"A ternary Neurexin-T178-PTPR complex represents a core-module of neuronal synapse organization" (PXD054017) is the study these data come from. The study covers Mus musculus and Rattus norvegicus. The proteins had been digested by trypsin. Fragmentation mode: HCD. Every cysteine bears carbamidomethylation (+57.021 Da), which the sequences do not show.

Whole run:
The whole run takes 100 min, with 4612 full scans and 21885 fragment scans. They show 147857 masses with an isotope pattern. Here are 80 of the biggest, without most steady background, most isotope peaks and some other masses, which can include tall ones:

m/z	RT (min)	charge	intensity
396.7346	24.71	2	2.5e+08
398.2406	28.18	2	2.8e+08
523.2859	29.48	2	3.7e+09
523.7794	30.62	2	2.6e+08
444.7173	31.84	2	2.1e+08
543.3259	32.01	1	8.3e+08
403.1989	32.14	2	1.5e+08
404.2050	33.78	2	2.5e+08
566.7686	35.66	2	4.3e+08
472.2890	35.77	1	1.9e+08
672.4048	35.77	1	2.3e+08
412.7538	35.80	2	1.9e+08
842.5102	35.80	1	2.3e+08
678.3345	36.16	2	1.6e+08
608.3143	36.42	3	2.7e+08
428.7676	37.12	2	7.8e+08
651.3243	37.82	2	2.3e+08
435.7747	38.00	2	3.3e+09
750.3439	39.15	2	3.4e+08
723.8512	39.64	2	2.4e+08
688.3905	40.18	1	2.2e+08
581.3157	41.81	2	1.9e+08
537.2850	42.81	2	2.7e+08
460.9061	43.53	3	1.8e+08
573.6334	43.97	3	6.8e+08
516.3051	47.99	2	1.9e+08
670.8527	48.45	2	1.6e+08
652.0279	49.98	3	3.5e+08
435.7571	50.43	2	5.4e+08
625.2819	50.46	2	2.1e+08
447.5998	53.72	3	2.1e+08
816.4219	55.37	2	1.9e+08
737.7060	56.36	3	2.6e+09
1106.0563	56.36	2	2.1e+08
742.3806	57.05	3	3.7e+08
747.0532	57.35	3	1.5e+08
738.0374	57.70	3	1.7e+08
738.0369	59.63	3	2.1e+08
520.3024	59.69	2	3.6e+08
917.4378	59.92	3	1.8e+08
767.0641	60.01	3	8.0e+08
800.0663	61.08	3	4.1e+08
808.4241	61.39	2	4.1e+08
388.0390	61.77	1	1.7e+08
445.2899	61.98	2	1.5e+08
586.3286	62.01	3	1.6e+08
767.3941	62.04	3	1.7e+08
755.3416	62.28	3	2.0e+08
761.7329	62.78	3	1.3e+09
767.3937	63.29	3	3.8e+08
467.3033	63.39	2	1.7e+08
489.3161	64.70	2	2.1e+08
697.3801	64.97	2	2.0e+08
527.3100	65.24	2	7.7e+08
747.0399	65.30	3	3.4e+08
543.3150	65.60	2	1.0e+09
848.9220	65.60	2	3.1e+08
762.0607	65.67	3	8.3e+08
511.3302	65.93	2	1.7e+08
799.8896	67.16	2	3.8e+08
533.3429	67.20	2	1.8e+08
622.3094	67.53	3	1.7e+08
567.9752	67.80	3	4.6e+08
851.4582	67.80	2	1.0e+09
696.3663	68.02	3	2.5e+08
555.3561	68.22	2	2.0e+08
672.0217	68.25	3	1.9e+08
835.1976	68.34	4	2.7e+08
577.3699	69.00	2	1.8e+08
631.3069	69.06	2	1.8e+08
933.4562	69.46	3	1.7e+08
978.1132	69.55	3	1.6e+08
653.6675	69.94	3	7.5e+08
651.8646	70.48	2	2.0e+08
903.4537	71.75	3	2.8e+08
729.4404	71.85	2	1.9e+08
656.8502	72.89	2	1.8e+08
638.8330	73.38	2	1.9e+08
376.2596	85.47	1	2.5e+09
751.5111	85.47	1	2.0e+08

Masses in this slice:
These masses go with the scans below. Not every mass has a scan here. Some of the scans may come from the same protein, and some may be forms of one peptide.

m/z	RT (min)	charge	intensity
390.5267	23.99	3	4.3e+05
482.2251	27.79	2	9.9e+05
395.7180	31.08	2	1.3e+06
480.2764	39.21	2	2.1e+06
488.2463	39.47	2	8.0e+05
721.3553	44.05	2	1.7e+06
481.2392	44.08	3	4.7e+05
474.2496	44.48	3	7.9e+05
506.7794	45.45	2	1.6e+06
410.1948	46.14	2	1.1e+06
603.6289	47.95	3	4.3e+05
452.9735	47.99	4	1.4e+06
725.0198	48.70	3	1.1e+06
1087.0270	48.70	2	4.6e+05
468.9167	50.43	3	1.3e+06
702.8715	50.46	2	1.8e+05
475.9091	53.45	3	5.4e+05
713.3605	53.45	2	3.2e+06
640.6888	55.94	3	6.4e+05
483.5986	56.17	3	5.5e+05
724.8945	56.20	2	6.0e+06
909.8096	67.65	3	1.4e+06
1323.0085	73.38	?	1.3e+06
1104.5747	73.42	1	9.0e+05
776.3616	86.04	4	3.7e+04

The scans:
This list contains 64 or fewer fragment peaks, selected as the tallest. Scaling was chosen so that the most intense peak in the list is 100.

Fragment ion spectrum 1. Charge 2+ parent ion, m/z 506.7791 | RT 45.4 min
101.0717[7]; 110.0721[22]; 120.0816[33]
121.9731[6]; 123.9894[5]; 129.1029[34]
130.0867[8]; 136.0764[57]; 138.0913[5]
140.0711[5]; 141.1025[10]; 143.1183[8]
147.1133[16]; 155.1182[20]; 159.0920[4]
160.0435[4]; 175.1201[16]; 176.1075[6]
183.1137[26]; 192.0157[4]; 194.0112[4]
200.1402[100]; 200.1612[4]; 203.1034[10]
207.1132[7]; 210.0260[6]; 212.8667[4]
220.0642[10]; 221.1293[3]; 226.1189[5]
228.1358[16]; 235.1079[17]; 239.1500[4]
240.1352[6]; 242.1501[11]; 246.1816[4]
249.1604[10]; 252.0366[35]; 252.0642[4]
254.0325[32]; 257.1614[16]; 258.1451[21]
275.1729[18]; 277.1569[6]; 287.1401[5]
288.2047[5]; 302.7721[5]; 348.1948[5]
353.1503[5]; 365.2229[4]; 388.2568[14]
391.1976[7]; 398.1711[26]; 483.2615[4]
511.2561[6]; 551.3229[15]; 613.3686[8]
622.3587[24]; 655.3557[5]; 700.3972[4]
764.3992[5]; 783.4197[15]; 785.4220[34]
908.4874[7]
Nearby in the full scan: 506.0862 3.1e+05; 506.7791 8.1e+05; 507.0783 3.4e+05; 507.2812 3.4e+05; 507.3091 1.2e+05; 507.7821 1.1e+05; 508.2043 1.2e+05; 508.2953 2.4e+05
Likeliest peptide: NLYAYIQK, confident, 99%
From: Receptor-type tyrosine-protein phosphatase delta (Ptprd, Q64487, Mus musculus)
Fragment ions: imm. Q (101.0717); y1-H2O (129.1029); y1-NH3 (130.0867); imm. Y (136.0764); y1 (147.1133); a2 (200.1402); b2 (228.1358); y2-H2O (257.1614); y2-NH3 (258.1451); y2 (275.1729); LYA internal (348.1948); y3 (388.2568); b3 (391.1976); YAY internal (398.1711); LYAY internal (511.2561); y4 (551.3229); y5 (622.3587); y6 (785.4220)

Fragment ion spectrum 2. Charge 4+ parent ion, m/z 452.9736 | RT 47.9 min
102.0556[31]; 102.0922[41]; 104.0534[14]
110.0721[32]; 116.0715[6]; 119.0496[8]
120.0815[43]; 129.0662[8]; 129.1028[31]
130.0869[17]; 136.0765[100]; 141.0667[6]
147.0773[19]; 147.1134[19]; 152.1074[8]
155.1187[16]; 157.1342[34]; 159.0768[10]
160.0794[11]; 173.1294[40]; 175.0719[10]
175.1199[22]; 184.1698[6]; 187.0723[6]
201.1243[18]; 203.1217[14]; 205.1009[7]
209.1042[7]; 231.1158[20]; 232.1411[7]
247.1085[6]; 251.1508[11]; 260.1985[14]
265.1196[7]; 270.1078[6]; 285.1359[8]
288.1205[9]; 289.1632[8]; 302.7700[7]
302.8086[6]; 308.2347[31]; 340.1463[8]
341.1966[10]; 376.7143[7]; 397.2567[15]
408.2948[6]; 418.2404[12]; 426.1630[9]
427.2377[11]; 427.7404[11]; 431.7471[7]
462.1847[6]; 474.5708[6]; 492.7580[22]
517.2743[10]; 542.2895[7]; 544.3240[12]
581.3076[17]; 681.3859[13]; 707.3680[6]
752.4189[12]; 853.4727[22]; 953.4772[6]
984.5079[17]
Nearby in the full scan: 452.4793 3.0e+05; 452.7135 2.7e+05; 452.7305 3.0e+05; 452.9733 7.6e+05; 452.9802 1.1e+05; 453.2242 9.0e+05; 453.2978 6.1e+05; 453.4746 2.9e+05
Likeliest peptide: SSTGEYTVMTAHFHLK, confident, 99%
From: Gamma-aminobutyric acid receptor subunit alpha-2 (Gabra2, P26048, Mus musculus)
Fragment ions: imm. E (102.0556); imm. M (104.0534); imm. H (110.0721); imm. F (120.0815); y1-H2O (129.1028); y1-NH3 (130.0869); imm. Y (136.0765); TG-H2O internal (141.0667); a2 (147.0773); y1 (147.1134); TG internal (159.0768); TV-CO internal (173.1294); b2 (175.0719); GE internal (187.0723); TV internal (201.1243); VM-CO internal (203.1217); AH internal (209.1042); VM internal (231.1158); YT-H2O internal (247.1085); HL internal (251.1508); y2 (260.1985); YT internal (265.1196); TGE-H2O internal (270.1078); HF internal (285.1359); TGE internal (288.1205); y5++ (341.1966); y6++ (376.7143); y3 (397.2567); y7++ (427.2377); y7++ M+1 (427.7404); b5 (462.1847); y8++ (492.7580); y9++ (542.2895); y4 (544.3240); y5 (681.3859); y6 (752.4189); y7 (853.4727); y8 (984.5079)

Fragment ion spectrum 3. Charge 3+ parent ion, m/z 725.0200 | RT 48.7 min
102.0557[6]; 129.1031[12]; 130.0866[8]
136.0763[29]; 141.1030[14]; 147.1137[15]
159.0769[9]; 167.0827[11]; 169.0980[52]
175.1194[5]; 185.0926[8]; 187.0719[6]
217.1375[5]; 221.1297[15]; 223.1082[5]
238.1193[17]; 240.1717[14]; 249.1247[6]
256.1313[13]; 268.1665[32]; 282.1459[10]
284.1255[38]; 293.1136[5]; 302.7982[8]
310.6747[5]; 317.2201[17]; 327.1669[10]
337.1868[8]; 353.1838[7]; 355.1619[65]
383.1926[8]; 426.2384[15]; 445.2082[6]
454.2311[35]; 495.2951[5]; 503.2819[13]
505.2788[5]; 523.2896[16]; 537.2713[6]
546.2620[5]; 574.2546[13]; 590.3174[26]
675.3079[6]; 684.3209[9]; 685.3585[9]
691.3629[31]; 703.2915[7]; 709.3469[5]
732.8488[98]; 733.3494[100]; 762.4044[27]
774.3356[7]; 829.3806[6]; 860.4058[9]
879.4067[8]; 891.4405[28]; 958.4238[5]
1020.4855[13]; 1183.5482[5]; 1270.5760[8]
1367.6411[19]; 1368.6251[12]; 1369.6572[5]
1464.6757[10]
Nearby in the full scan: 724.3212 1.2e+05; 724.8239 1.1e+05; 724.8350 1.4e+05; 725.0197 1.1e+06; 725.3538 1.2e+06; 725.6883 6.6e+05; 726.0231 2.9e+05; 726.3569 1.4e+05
Likeliest peptide: DAPAVPSAPPSYEEATSGEGLK, confident, 99%
From: Protein lifeguard 2 (Faim2, Q8K097, Mus musculus)
Fragment ions: imm. E (102.0557); y1-H2O (129.1031); y1-NH3 (130.0866); imm. Y (136.0763); AP-CO internal (141.1030); y1 (147.1137); a2 (159.0769); PS-H2O internal (167.0827); AP internal (169.0980); PS internal (185.0926); b2 (187.0719); a3 (256.1313); PAV internal (268.1665); PPS internal (282.1459); b3 (284.1255); YE internal (293.1136); y3 (317.2201); a4 (327.1669); PSAP internal (353.1838); b4 (355.1619); a5 (426.2384); PPSY internal (445.2082); b5 (454.2311); y5 (503.2819); PAVPSA internal (523.2896); PSAPPS internal (537.2713); PPSYE internal (574.2546); y6 (590.3174); y13-H2O++ (675.3079); y13++ (684.3209); y7 (691.3629); PPSYEE internal (703.2915); b8 (709.3469); y14++ (732.8488); y14++ M+1 (733.3494); y8 (762.4044); y17++ (860.4058); y9 (891.4405); y10 (1020.4855); y11 (1183.5482); y12 (1270.5760); y13 (1367.6411); y14 (1464.6757)

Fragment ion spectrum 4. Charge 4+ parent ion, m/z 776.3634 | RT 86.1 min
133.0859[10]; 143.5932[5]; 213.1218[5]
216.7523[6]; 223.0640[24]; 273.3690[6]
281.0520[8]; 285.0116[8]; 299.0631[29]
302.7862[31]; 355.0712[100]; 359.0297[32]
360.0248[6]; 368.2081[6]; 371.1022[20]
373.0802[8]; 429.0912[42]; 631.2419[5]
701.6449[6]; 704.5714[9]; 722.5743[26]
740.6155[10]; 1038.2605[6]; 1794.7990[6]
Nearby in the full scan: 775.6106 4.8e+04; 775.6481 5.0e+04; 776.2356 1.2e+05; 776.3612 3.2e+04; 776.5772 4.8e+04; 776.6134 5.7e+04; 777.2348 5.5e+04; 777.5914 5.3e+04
Likeliest peptide: no reliable match

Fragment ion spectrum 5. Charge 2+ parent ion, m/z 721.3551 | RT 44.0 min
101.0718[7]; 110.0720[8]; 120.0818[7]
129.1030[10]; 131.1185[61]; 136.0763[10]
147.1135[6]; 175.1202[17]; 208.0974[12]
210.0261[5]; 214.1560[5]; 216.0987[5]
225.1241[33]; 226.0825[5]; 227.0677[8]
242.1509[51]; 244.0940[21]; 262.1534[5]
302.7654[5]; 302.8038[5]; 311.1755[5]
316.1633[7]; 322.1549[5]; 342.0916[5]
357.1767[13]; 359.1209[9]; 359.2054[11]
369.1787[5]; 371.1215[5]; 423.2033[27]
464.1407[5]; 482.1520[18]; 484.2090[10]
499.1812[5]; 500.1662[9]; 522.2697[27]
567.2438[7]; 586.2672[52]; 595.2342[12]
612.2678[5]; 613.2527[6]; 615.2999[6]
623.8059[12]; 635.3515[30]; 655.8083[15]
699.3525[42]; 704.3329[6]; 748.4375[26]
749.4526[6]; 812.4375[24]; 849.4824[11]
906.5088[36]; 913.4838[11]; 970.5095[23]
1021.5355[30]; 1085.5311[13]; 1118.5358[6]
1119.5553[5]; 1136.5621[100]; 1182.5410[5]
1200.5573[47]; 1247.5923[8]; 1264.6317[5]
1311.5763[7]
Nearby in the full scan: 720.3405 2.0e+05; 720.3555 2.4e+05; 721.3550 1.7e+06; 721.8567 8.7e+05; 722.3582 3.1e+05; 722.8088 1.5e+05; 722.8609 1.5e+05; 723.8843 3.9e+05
Likeliest peptide: IQDDGTLLYTM(+15.99)R, confident, 99%
From: Gamma-aminobutyric acid receptor subunit alpha-2 (Gabra2, P26048, Mus musculus)
Fragment ions: imm. Q (101.0718); imm. Y (136.0763); y1 (175.1202); a2 (214.1560); QD-CO internal (216.0987); b2-NH3 (225.1241); b2 (242.1509); QD internal (244.0940); y2 (322.1549); b3 (357.1767); QDD internal (359.1209); y3-CH4SO (359.2054); y3 (423.2033); y4-CH4SO (522.2697); y4 (586.2672); b6-H2O (612.2678); b6-NH3 (613.2527); y5-CH4SO (635.3515); y11-H2O++ (655.8083); y5 (699.3525); y6-CH4SO (748.4375); y6 (812.4375); y7-CH4SO (849.4824); y8-CH4SO (906.5088); y7 (913.4838); y8 (970.5095); y9-CH4SO (1021.5355); y9 (1085.5311); y10-CH4SO (1136.5621); y10-H2O (1182.5410); y10 (1200.5573)

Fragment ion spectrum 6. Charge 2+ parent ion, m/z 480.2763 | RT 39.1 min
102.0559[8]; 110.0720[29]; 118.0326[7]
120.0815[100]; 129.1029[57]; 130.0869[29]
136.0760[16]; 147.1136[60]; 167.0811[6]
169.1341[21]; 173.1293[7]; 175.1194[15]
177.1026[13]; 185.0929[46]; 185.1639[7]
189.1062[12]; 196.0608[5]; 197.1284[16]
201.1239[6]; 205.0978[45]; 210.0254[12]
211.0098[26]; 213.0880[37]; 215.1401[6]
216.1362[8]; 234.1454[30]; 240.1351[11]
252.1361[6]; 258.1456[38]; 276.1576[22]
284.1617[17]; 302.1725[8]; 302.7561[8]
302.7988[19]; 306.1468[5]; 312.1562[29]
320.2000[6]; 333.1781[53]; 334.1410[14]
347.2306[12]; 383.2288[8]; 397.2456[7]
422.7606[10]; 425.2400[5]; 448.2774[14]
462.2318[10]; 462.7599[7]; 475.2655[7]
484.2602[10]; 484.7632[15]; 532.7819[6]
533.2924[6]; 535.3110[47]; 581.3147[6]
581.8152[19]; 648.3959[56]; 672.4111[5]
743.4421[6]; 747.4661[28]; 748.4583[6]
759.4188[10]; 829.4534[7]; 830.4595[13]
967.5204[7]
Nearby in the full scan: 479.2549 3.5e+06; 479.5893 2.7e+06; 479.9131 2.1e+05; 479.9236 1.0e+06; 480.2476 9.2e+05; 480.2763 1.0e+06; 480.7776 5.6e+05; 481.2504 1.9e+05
Likeliest peptide: DPVLSTISK, confident, 99%
From: Gamma-aminobutyric acid receptor subunit alpha-2 (Gabra2, P26048, Mus musculus)
Fragment ions: y1-H2O (129.1029); y1-NH3 (130.0869); y1 (147.1136); a2 (185.0929); b2 (213.0880); y2-H2O (216.1362); y2 (234.1454); a3 (284.1617); LST internal (302.1725); b3 (312.1562); y3 (347.2306); a4 (397.2456); y8++ (422.7606); b4 (425.2400); y4 (448.2774); y5 (535.3110); y6 (648.3959); y7 (747.4661)

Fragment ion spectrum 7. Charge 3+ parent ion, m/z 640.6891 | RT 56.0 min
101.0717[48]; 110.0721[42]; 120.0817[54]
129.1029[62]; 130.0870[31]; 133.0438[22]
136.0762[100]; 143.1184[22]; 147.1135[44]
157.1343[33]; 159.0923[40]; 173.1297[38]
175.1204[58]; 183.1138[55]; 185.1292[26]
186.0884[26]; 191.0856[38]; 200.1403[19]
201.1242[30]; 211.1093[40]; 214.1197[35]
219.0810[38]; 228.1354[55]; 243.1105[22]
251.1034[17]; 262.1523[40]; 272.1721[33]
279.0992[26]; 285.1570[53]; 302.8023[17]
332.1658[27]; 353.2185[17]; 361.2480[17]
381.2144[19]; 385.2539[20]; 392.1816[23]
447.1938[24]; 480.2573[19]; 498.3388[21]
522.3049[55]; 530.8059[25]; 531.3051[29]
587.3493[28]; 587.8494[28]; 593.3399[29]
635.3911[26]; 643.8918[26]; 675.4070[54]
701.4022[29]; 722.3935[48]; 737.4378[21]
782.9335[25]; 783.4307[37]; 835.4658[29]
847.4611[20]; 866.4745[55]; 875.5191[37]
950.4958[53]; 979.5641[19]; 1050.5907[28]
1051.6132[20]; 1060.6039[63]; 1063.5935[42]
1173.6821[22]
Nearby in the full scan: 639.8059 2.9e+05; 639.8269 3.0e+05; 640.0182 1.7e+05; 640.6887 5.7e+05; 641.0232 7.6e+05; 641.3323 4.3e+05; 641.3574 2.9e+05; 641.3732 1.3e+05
Likeliest peptide: LNQYDLLGQSIGKETIK, confident, 99%
From: Gamma-aminobutyric acid receptor subunit alpha-2 (Gabra2, P26048, Mus musculus)
Fragment ions: imm. Q (101.0717); y1-H2O (129.1029); y1-NH3 (130.0870); imm. Y (136.0762); y1 (147.1135); a2 (200.1403); b2-NH3 (211.1093); b2 (228.1354); y3 (361.2480); YDL internal (392.1816); y10++ (530.8059); y10++ M+1 (531.3051); y11++ (587.3493); y11++ M+1 (587.8494); y12++ (643.8918); y6 (675.4070); y13++ (701.4022); y14++ (782.9335); y14++ M+1 (783.4307); y8 (875.5191); y10 (1060.6039); y11 (1173.6821)

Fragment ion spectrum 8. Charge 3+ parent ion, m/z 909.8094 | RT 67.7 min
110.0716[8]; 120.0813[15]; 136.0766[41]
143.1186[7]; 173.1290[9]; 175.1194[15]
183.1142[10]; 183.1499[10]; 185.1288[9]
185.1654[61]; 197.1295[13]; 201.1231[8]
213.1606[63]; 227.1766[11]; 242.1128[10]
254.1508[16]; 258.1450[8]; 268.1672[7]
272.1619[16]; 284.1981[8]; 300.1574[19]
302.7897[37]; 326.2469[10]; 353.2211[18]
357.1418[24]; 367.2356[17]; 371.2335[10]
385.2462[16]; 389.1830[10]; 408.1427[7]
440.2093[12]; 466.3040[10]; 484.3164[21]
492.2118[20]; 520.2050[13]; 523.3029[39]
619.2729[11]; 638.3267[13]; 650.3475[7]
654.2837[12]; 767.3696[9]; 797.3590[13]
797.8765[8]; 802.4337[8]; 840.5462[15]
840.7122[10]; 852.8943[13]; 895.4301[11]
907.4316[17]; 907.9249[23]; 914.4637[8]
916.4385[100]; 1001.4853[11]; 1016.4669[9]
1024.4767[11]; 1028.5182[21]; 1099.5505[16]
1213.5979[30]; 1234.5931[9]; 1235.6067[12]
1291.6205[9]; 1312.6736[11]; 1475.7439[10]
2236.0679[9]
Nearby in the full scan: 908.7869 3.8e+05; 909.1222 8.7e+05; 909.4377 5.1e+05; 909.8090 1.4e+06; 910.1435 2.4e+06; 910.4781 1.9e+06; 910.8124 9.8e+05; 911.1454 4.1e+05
Likeliest peptide: VLLSAIEGIPGSDYVNANYIDGYRK, confident, 99%
From: Receptor-type tyrosine-protein phosphatase delta (Ptprd, Q64487, Mus musculus)
Fragment ions: imm. Y (136.0766); LS-CO internal (173.1290); LS-H2O internal (183.1142); AI internal (185.1288); a2 (185.1654); LS internal (201.1231); b2 (213.1606); LL internal (227.1766); PGS internal (242.1128); LSA-H2O internal (254.1508); GIP internal (268.1672); LSA internal (272.1619); IEG internal (300.1574); b3 (326.2469); PGSD internal (357.1418); LLSA internal (385.2462); b5-H2O (466.3040); b5 (484.3164); DYVN internal (492.2118); PGSDY internal (520.2050); y4 (523.3029); PGSDYV internal (619.2729); y5 (638.3267); y16-H2O++ (907.4316); y16-NH3++ (907.9249); y7 (914.4637); y16++ (916.4385); y18++ (1001.4853); y8 (1028.5182); y9 (1099.5505); y10 (1213.5979); y11 (1312.6736); y12 (1475.7439)

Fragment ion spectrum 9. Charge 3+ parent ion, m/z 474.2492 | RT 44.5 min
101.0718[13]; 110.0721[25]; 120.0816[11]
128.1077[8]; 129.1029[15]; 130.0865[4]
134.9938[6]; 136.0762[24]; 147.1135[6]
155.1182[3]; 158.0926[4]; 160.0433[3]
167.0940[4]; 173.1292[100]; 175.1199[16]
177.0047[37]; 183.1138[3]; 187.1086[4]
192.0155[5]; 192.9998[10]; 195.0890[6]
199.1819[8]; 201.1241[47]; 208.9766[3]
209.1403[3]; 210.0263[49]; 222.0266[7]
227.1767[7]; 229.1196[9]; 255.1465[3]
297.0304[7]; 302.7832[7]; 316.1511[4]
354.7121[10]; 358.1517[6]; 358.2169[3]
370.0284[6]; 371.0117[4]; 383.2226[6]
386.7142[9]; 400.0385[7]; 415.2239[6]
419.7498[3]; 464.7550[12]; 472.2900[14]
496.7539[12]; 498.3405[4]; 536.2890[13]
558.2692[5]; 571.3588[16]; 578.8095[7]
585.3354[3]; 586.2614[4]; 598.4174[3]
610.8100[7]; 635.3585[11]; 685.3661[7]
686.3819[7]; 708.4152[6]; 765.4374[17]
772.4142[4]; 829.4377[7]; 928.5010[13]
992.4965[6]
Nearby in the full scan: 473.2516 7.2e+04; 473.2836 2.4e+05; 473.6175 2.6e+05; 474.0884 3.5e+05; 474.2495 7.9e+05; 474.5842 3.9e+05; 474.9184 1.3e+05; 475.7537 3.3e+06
Likeliest peptide: TVDIYGHVTLM(+15.99)R, confident, 99%
From: Receptor-type tyrosine-protein phosphatase delta (Ptprd, Q64487, Mus musculus)
Fragment ions: imm. H (110.0721); imm. Y (136.0762); y1-NH3 (158.0926); GH-CO internal (167.0940); a2 (173.1292); y1 (175.1199); b2-H2O (183.1138); GH internal (195.0890); b2 (201.1241); DI internal (229.1196); b3 (316.1511); y6-CH4SO++ (354.7121); YGH internal (358.1517); y7-CH4SO++ (383.2226); y6++ (386.7142); y7++ (415.2239); y8-CH4SO++ (464.7550); y4-CH4SO (472.2900); y8++ (496.7539); y4 (536.2890); y5-CH4SO (571.3588); y10-CH4SO++ (578.8095); y10++ (610.8100); y5 (635.3585); y6-CH4SO (708.4152); y7-CH4SO (765.4374); y6 (772.4142); y7 (829.4377); y8-CH4SO (928.5010); y8 (992.4965)

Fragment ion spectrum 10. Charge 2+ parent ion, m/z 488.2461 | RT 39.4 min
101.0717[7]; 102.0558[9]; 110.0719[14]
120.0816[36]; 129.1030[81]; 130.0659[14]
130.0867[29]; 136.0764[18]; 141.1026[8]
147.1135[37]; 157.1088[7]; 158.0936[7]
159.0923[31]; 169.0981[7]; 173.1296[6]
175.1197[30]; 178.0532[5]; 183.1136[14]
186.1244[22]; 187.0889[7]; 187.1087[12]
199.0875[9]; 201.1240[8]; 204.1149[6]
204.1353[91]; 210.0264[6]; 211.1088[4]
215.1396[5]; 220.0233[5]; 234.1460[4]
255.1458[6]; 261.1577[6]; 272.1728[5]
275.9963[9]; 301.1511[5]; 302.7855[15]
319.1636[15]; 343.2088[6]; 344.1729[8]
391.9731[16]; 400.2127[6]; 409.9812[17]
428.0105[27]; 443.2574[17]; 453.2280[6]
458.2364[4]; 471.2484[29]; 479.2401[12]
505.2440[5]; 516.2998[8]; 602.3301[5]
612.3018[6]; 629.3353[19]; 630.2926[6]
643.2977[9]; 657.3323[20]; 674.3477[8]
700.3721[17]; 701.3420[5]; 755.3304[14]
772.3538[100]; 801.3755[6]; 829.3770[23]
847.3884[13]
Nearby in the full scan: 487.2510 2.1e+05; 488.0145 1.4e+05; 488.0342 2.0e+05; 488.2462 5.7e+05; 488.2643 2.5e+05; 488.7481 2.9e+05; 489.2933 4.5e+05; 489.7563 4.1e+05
Likeliest peptide: RGWAWDGK, confident, 99%
From: Gamma-aminobutyric acid receptor subunit alpha-2 (Gabra2, P26048, Mus musculus) (or a close relative)
Fragment ions: y1-H2O (129.1030); y1-NH3 (130.0867); y1 (147.1135); imm. W (159.0923); y2-H2O (186.1244); y2-NH3 (187.1087); y2 (204.1353); y3-H2O (301.1511); y3 (319.1636); b3 (400.2127); b4 (471.2484); precursor-H2O++ (479.2401); y4 (505.2440); a5 (629.3353); b5 (657.3323); b6-NH3 (755.3304); b6 (772.3538); y7-H2O (801.3755); b7 (829.3770)

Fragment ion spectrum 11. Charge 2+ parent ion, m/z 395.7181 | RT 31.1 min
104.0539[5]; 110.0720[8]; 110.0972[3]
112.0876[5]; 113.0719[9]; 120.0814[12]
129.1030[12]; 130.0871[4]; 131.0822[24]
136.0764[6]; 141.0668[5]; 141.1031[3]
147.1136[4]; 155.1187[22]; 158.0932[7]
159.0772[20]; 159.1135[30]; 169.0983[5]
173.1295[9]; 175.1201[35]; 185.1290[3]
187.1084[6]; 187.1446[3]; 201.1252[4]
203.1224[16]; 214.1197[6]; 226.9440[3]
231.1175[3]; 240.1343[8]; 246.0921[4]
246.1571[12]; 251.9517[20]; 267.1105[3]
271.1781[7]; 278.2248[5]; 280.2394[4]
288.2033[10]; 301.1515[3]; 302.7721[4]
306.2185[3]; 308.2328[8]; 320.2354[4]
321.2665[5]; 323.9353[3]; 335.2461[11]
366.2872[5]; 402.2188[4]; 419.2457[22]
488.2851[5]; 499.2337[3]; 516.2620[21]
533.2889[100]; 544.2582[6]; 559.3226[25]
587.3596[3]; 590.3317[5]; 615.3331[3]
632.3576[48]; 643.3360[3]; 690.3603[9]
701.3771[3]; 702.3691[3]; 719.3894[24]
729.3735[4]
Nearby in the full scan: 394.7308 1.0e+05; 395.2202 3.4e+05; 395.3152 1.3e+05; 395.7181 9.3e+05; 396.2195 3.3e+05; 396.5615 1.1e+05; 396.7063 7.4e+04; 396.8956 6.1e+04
Likeliest peptide: ASVNMLR, confident, 99%
From: Large ribosomal subunit protein uL30 (Rpl7, P05426, Rattus norvegicus)
Fragment ions: imm. M (104.0539); imm. R-NH3 (112.0876); a2 (131.0822); b2-H2O (141.0668); y1-NH3 (158.0932); b2 (159.0772); SV-CO internal (159.1135); SV-H2O internal (169.0983); y1 (175.1201); SV internal (187.1084); VN internal (214.1197); b3-H2O (240.1343); NM internal (246.0921); y2-NH3 (271.1781); y2 (288.2033); SVN internal (301.1515); y3-NH3 (402.2188); y3 (419.2457); y4-NH3 (516.2620); y4 (533.2889); y5-NH3 (615.3331); y5 (632.3576); y6-H2O (701.3771); y6-NH3 (702.3691); y6 (719.3894)

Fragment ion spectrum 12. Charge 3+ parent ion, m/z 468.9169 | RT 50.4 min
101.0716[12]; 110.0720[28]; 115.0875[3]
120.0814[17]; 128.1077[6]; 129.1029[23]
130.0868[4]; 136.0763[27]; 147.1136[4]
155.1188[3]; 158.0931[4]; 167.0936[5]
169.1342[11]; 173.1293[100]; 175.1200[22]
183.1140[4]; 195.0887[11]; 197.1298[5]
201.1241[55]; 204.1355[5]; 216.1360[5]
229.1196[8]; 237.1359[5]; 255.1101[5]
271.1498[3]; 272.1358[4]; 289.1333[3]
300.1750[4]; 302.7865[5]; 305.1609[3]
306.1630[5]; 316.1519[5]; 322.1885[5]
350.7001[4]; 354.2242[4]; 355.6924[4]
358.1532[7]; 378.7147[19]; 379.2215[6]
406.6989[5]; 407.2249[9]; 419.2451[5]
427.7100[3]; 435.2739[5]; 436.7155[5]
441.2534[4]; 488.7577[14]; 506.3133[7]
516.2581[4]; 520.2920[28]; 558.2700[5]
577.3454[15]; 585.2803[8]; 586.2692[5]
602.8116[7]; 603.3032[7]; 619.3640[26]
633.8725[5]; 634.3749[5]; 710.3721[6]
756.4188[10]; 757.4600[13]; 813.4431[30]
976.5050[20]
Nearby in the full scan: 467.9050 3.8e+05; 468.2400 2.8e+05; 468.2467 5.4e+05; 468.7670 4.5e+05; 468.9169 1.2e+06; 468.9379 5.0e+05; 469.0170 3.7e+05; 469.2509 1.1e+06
Compared with scan 9, this peptide measures about 16.00 Da lighter. The peaks in common include that scan's b2, b3 and y1. Moved by the same mass, divided by the ion's charge: that scan's y4 to 520.2920, y5 to 619.3640, y6 to 756.4188, y6++ to 378.7147, y7 to 813.4431.
Likeliest peptide: TVDIYGHVTLMR, confident, 99%
From: Receptor-type tyrosine-protein phosphatase delta (Ptprd, Q64487, Mus musculus)
Fragment ions: imm. H (110.0720); imm. Y (136.0763); y1-NH3 (158.0931); GH-CO internal (167.0936); a2 (173.1293); y1 (175.1200); b2-H2O (183.1140); GH internal (195.0887); b2 (201.1241); DI internal (229.1196); HV internal (237.1359); y2-NH3 (289.1333); y2 (306.1630); b3 (316.1519); YGH internal (358.1532); y6++ (378.7147); y7++ (407.2249); y3 (419.2451); y8++ (488.7577); y4 (520.2920); y10++ (602.8116); y5 (619.3640); y6 (756.4188); y7 (813.4431); y8 (976.5050)

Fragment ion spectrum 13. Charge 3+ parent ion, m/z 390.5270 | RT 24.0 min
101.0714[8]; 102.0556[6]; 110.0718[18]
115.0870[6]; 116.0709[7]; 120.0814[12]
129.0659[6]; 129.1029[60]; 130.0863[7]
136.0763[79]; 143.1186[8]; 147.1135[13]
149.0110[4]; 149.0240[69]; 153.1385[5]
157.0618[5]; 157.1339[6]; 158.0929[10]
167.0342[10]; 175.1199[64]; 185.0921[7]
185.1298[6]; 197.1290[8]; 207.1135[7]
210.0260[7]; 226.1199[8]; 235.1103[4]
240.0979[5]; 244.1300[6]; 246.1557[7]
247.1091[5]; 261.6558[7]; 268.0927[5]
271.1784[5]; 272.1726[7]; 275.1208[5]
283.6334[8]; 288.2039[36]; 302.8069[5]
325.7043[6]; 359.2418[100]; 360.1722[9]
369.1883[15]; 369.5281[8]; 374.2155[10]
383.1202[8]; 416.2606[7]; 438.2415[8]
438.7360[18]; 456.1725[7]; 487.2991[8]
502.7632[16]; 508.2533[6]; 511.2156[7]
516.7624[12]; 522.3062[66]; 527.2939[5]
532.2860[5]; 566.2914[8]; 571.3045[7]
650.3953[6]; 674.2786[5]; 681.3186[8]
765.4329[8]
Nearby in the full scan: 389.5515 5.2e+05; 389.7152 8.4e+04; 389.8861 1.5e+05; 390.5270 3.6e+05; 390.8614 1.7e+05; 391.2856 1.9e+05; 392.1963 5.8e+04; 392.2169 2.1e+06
Likeliest peptide: M(+15.99)EQDKYALR, confident, 99%
From: Trifunctional enzyme subunit beta, mitochondrial (Hadhb, Q60587, Rattus norvegicus)
Fragment ions: imm. Q (101.0714); imm. E (102.0556); imm. Y (136.0763); AL-CO internal (157.1339); y1-NH3 (158.0929); y1 (175.1199); AL internal (185.1298); YA-CO internal (207.1135); YA internal (235.1103); DK internal (244.1300); y4++ (261.6558); y2-NH3 (271.1784); y2 (288.2039); y5++ (325.7043); y3 (359.2418); y6-H2O++ (374.2155); y7-H2O++ (438.2415); y7-NH3++ (438.7360); b4-CH4SO (456.1725); y8-H2O++ (502.7632); y4 (522.3062); y5 (650.3953); y6 (765.4329)

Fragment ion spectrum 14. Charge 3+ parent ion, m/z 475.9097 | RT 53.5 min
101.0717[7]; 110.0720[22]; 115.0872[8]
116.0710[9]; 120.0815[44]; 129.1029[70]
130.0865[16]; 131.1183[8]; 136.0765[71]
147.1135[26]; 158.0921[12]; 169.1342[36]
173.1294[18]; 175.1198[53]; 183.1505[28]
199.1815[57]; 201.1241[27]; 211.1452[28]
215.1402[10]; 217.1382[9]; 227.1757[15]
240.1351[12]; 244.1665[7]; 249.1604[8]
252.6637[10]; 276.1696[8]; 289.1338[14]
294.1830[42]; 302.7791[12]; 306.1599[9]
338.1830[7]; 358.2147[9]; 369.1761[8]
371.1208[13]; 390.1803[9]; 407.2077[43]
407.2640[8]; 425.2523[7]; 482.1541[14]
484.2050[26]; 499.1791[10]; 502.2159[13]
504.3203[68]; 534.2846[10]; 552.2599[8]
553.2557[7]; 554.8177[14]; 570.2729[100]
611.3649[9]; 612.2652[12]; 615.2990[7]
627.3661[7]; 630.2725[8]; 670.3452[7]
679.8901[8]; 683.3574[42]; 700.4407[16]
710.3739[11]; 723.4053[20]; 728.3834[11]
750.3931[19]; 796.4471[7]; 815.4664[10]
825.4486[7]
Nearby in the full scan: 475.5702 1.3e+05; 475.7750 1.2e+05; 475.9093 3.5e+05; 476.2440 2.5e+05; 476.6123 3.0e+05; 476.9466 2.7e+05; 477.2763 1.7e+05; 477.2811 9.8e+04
Relative to scan 5, the neutral mass is about 15.99 Da lighter. Recurring here: scan 5's y1. Shifted by that mass: that scan's y2 to 306.1599, y3 to 407.2077, y4 to 570.2729, y5 to 683.3574, y6 to 796.4471.
Likeliest peptide: IQDDGTLLYTMR, confident, 99%
From: Gamma-aminobutyric acid receptor subunit alpha-2 (Gabra2, P26048, Mus musculus)
Fragment ions: imm. Q (101.0717); imm. Y (136.0765); y1-NH3 (158.0921); y1 (175.1198); y2-NH3 (289.1338); y2 (306.1599); y3-NH3 (390.1803); y3 (407.2077); y4-H2O (552.2599); y4 (570.2729); b6-H2O (612.2652); b6 (630.2725); y5 (683.3574); y6 (796.4471)
Likely interfering peptide: LLEEKDPVPLFK (3+), giving y1 (147.1135); b2 (227.1757); y2 (294.1830); y3 (407.2640); y4 (504.3203); y6 (700.4407); b6 (728.3834); y7 (815.4664)

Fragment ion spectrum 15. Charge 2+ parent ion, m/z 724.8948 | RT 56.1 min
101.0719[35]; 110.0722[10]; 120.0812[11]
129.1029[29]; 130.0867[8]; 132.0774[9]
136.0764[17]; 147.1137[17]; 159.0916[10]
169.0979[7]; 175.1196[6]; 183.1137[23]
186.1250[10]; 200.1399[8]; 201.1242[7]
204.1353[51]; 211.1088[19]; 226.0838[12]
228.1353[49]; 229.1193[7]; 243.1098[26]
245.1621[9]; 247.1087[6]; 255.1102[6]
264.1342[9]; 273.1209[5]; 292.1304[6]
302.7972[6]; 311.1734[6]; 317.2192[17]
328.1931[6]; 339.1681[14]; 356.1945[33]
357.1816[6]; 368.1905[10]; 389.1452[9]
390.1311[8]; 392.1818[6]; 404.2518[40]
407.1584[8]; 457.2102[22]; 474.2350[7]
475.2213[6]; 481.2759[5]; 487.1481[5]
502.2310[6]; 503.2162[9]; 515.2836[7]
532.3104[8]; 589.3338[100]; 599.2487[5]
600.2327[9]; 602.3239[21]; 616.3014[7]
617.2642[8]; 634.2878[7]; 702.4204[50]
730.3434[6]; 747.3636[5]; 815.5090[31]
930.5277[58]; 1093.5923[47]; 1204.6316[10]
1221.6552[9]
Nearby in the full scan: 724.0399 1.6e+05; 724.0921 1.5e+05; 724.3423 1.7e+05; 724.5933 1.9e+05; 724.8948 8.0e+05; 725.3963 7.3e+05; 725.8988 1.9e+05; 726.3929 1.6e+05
Compared with scan 7, this peptide measures about 471.27 Da lighter. The peaks in common include scan 7's b2 and y1. Moved by the same mass: scan 7's y6 to 204.1353 (y2 here), y8 to 404.2518 (y4 here), y10 to 589.3338 (y6 here), y11 to 702.4204 (y7 here).
Likeliest peptide: LNQYDLLGQSIGK, confident, 99%
From: Gamma-aminobutyric acid receptor subunit alpha-2 (Gabra2, P26048, Mus musculus)
Fragment ions: imm. Q (101.0719); y1-H2O (129.1029); y1-NH3 (130.0867); imm. Y (136.0764); y1 (147.1137); SI-H2O internal (183.1137); y2-H2O (186.1250); a2 (200.1399); SI internal (201.1242); y2 (204.1353); b2-NH3 (211.1088); b2 (228.1353); DL internal (229.1193); NQ internal (243.1098); GQS-H2O internal (255.1102); QY-CO internal (264.1342); GQS internal (273.1209); QY internal (292.1304); y3 (317.2192); b3-NH3 (339.1681); b3 (356.1945); YDL internal (392.1818); y4 (404.2518); QYD internal (407.1584); b4-NH3 (502.2310); y5-NH3 (515.2836); y5 (532.3104); y6 (589.3338); y11-H2O++ (602.3239); b5-NH3 (617.2642); b5 (634.2878); y7 (702.4204); b6-NH3 (730.3434); b6 (747.3636); y8 (815.5090); y9 (930.5277); y10 (1093.5923); y11-NH3 (1204.6316); y11 (1221.6552)

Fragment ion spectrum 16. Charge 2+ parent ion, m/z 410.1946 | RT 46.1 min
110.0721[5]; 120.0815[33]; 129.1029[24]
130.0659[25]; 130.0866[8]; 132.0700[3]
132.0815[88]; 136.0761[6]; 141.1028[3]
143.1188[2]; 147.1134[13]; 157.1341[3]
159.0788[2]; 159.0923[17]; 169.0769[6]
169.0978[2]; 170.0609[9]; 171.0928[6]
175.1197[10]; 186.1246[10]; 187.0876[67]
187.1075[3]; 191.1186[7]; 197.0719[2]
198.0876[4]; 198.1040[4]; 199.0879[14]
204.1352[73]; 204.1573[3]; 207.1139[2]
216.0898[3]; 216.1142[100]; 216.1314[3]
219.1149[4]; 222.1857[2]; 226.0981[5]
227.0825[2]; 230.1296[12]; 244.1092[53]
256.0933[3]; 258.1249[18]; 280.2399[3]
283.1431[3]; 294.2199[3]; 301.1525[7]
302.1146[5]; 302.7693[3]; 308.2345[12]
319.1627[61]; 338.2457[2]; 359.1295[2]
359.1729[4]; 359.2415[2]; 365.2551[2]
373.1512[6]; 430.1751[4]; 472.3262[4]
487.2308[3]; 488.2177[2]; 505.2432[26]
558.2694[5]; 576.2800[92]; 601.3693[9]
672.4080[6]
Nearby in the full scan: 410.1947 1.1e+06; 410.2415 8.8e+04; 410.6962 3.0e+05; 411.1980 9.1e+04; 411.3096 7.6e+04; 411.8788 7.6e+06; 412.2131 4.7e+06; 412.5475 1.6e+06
Relative to scan 10, this peptide measures about 156.10 Da lighter. The peaks in common include scan 10's y1, y2, y3 and y4. Shifted by that mass: scan 10's b3 to 244.1092 (b2 here).
Likeliest peptide: GWAWDGK, confident, 99%
From: Gamma-aminobutyric acid receptor subunit alpha-2 (Gabra2, P26048, Mus musculus) (or a close relative)
Fragment ions: y1-H2O (129.1029); y1-NH3 (130.0866); y1 (147.1134); imm. W (159.0923); y2-H2O (186.1246); y2-NH3 (187.1075); y2 (204.1352); a2 (216.1142); b2-H2O (226.0981); WA-CO internal (230.1296); b2 (244.1092); WA internal (258.1249); y3-H2O (301.1525); WD internal (302.1146); y3 (319.1627); AWD internal (373.1512); AWDG internal (430.1751); y4-H2O (487.2308); y4-NH3 (488.2177); y4 (505.2432); y5-H2O (558.2694); y5 (576.2800)

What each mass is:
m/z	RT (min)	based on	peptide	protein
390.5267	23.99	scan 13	M(+15.99)EQDKYALR	Hadhb
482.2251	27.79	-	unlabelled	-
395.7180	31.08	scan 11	ASVNMLR	Rpl7
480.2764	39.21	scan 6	DPVLSTISK	Gabra2
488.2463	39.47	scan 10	RGWAWDGK	Gabra2 (or a close relative)
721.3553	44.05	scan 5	IQDDGTLLYTM(+15.99)R	Gabra2
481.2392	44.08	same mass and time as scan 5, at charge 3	IQDDGTLLYTM(+15.99)R	Gabra2
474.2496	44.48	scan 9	TVDIYGHVTLM(+15.99)R	Ptprd
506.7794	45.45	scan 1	NLYAYIQK	Ptprd
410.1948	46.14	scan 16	GWAWDGK	Gabra2 (or a close relative)
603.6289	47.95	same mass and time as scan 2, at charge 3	SSTGEYTVMTAHFHLK	Gabra2
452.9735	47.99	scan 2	SSTGEYTVMTAHFHLK	Gabra2
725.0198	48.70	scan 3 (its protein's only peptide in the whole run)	DAPAVPSAPPSYEEATSGEGLK	Faim2 (rests on one peptide)
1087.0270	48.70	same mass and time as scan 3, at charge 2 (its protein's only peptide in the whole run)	DAPAVPSAPPSYEEATSGEGLK	Faim2 (rests on one peptide)
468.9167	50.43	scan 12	TVDIYGHVTLMR	Ptprd
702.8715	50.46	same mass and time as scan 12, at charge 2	TVDIYGHVTLMR	Ptprd
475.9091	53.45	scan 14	IQDDGTLLYTMR	Gabra2
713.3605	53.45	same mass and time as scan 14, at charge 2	IQDDGTLLYTMR	Gabra2
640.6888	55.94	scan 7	LNQYDLLGQSIGKETIK	Gabra2
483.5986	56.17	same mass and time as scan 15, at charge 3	LNQYDLLGQSIGK	Gabra2
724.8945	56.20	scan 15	LNQYDLLGQSIGK	Gabra2
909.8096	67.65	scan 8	VLLSAIEGIPGSDYVNANYIDGYRK	Ptprd
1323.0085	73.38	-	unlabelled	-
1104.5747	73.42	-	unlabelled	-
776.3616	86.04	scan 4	unlabelled	-

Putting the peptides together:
- Scans 1, 8, 9 and 12: 3 peptides of Receptor-type tyrosine-protein phosphatase delta (Ptprd, Q64487, Mus musculus). These scans cover residues 1397-1421, 1578-1589 and 1624-1631 of its 1912 residues.
- Scans 2, 5, 6, 7, 10, 14, 15 and 16: 7 peptides of Gamma-aminobutyric acid receptor subunit alpha-2 (Gabra2, P26048, Mus musculus). These scans cover residues 148-159, 215-247, 340-347 and 381-389 of its 451 residues. 2 of the peptides could also come from a close relative.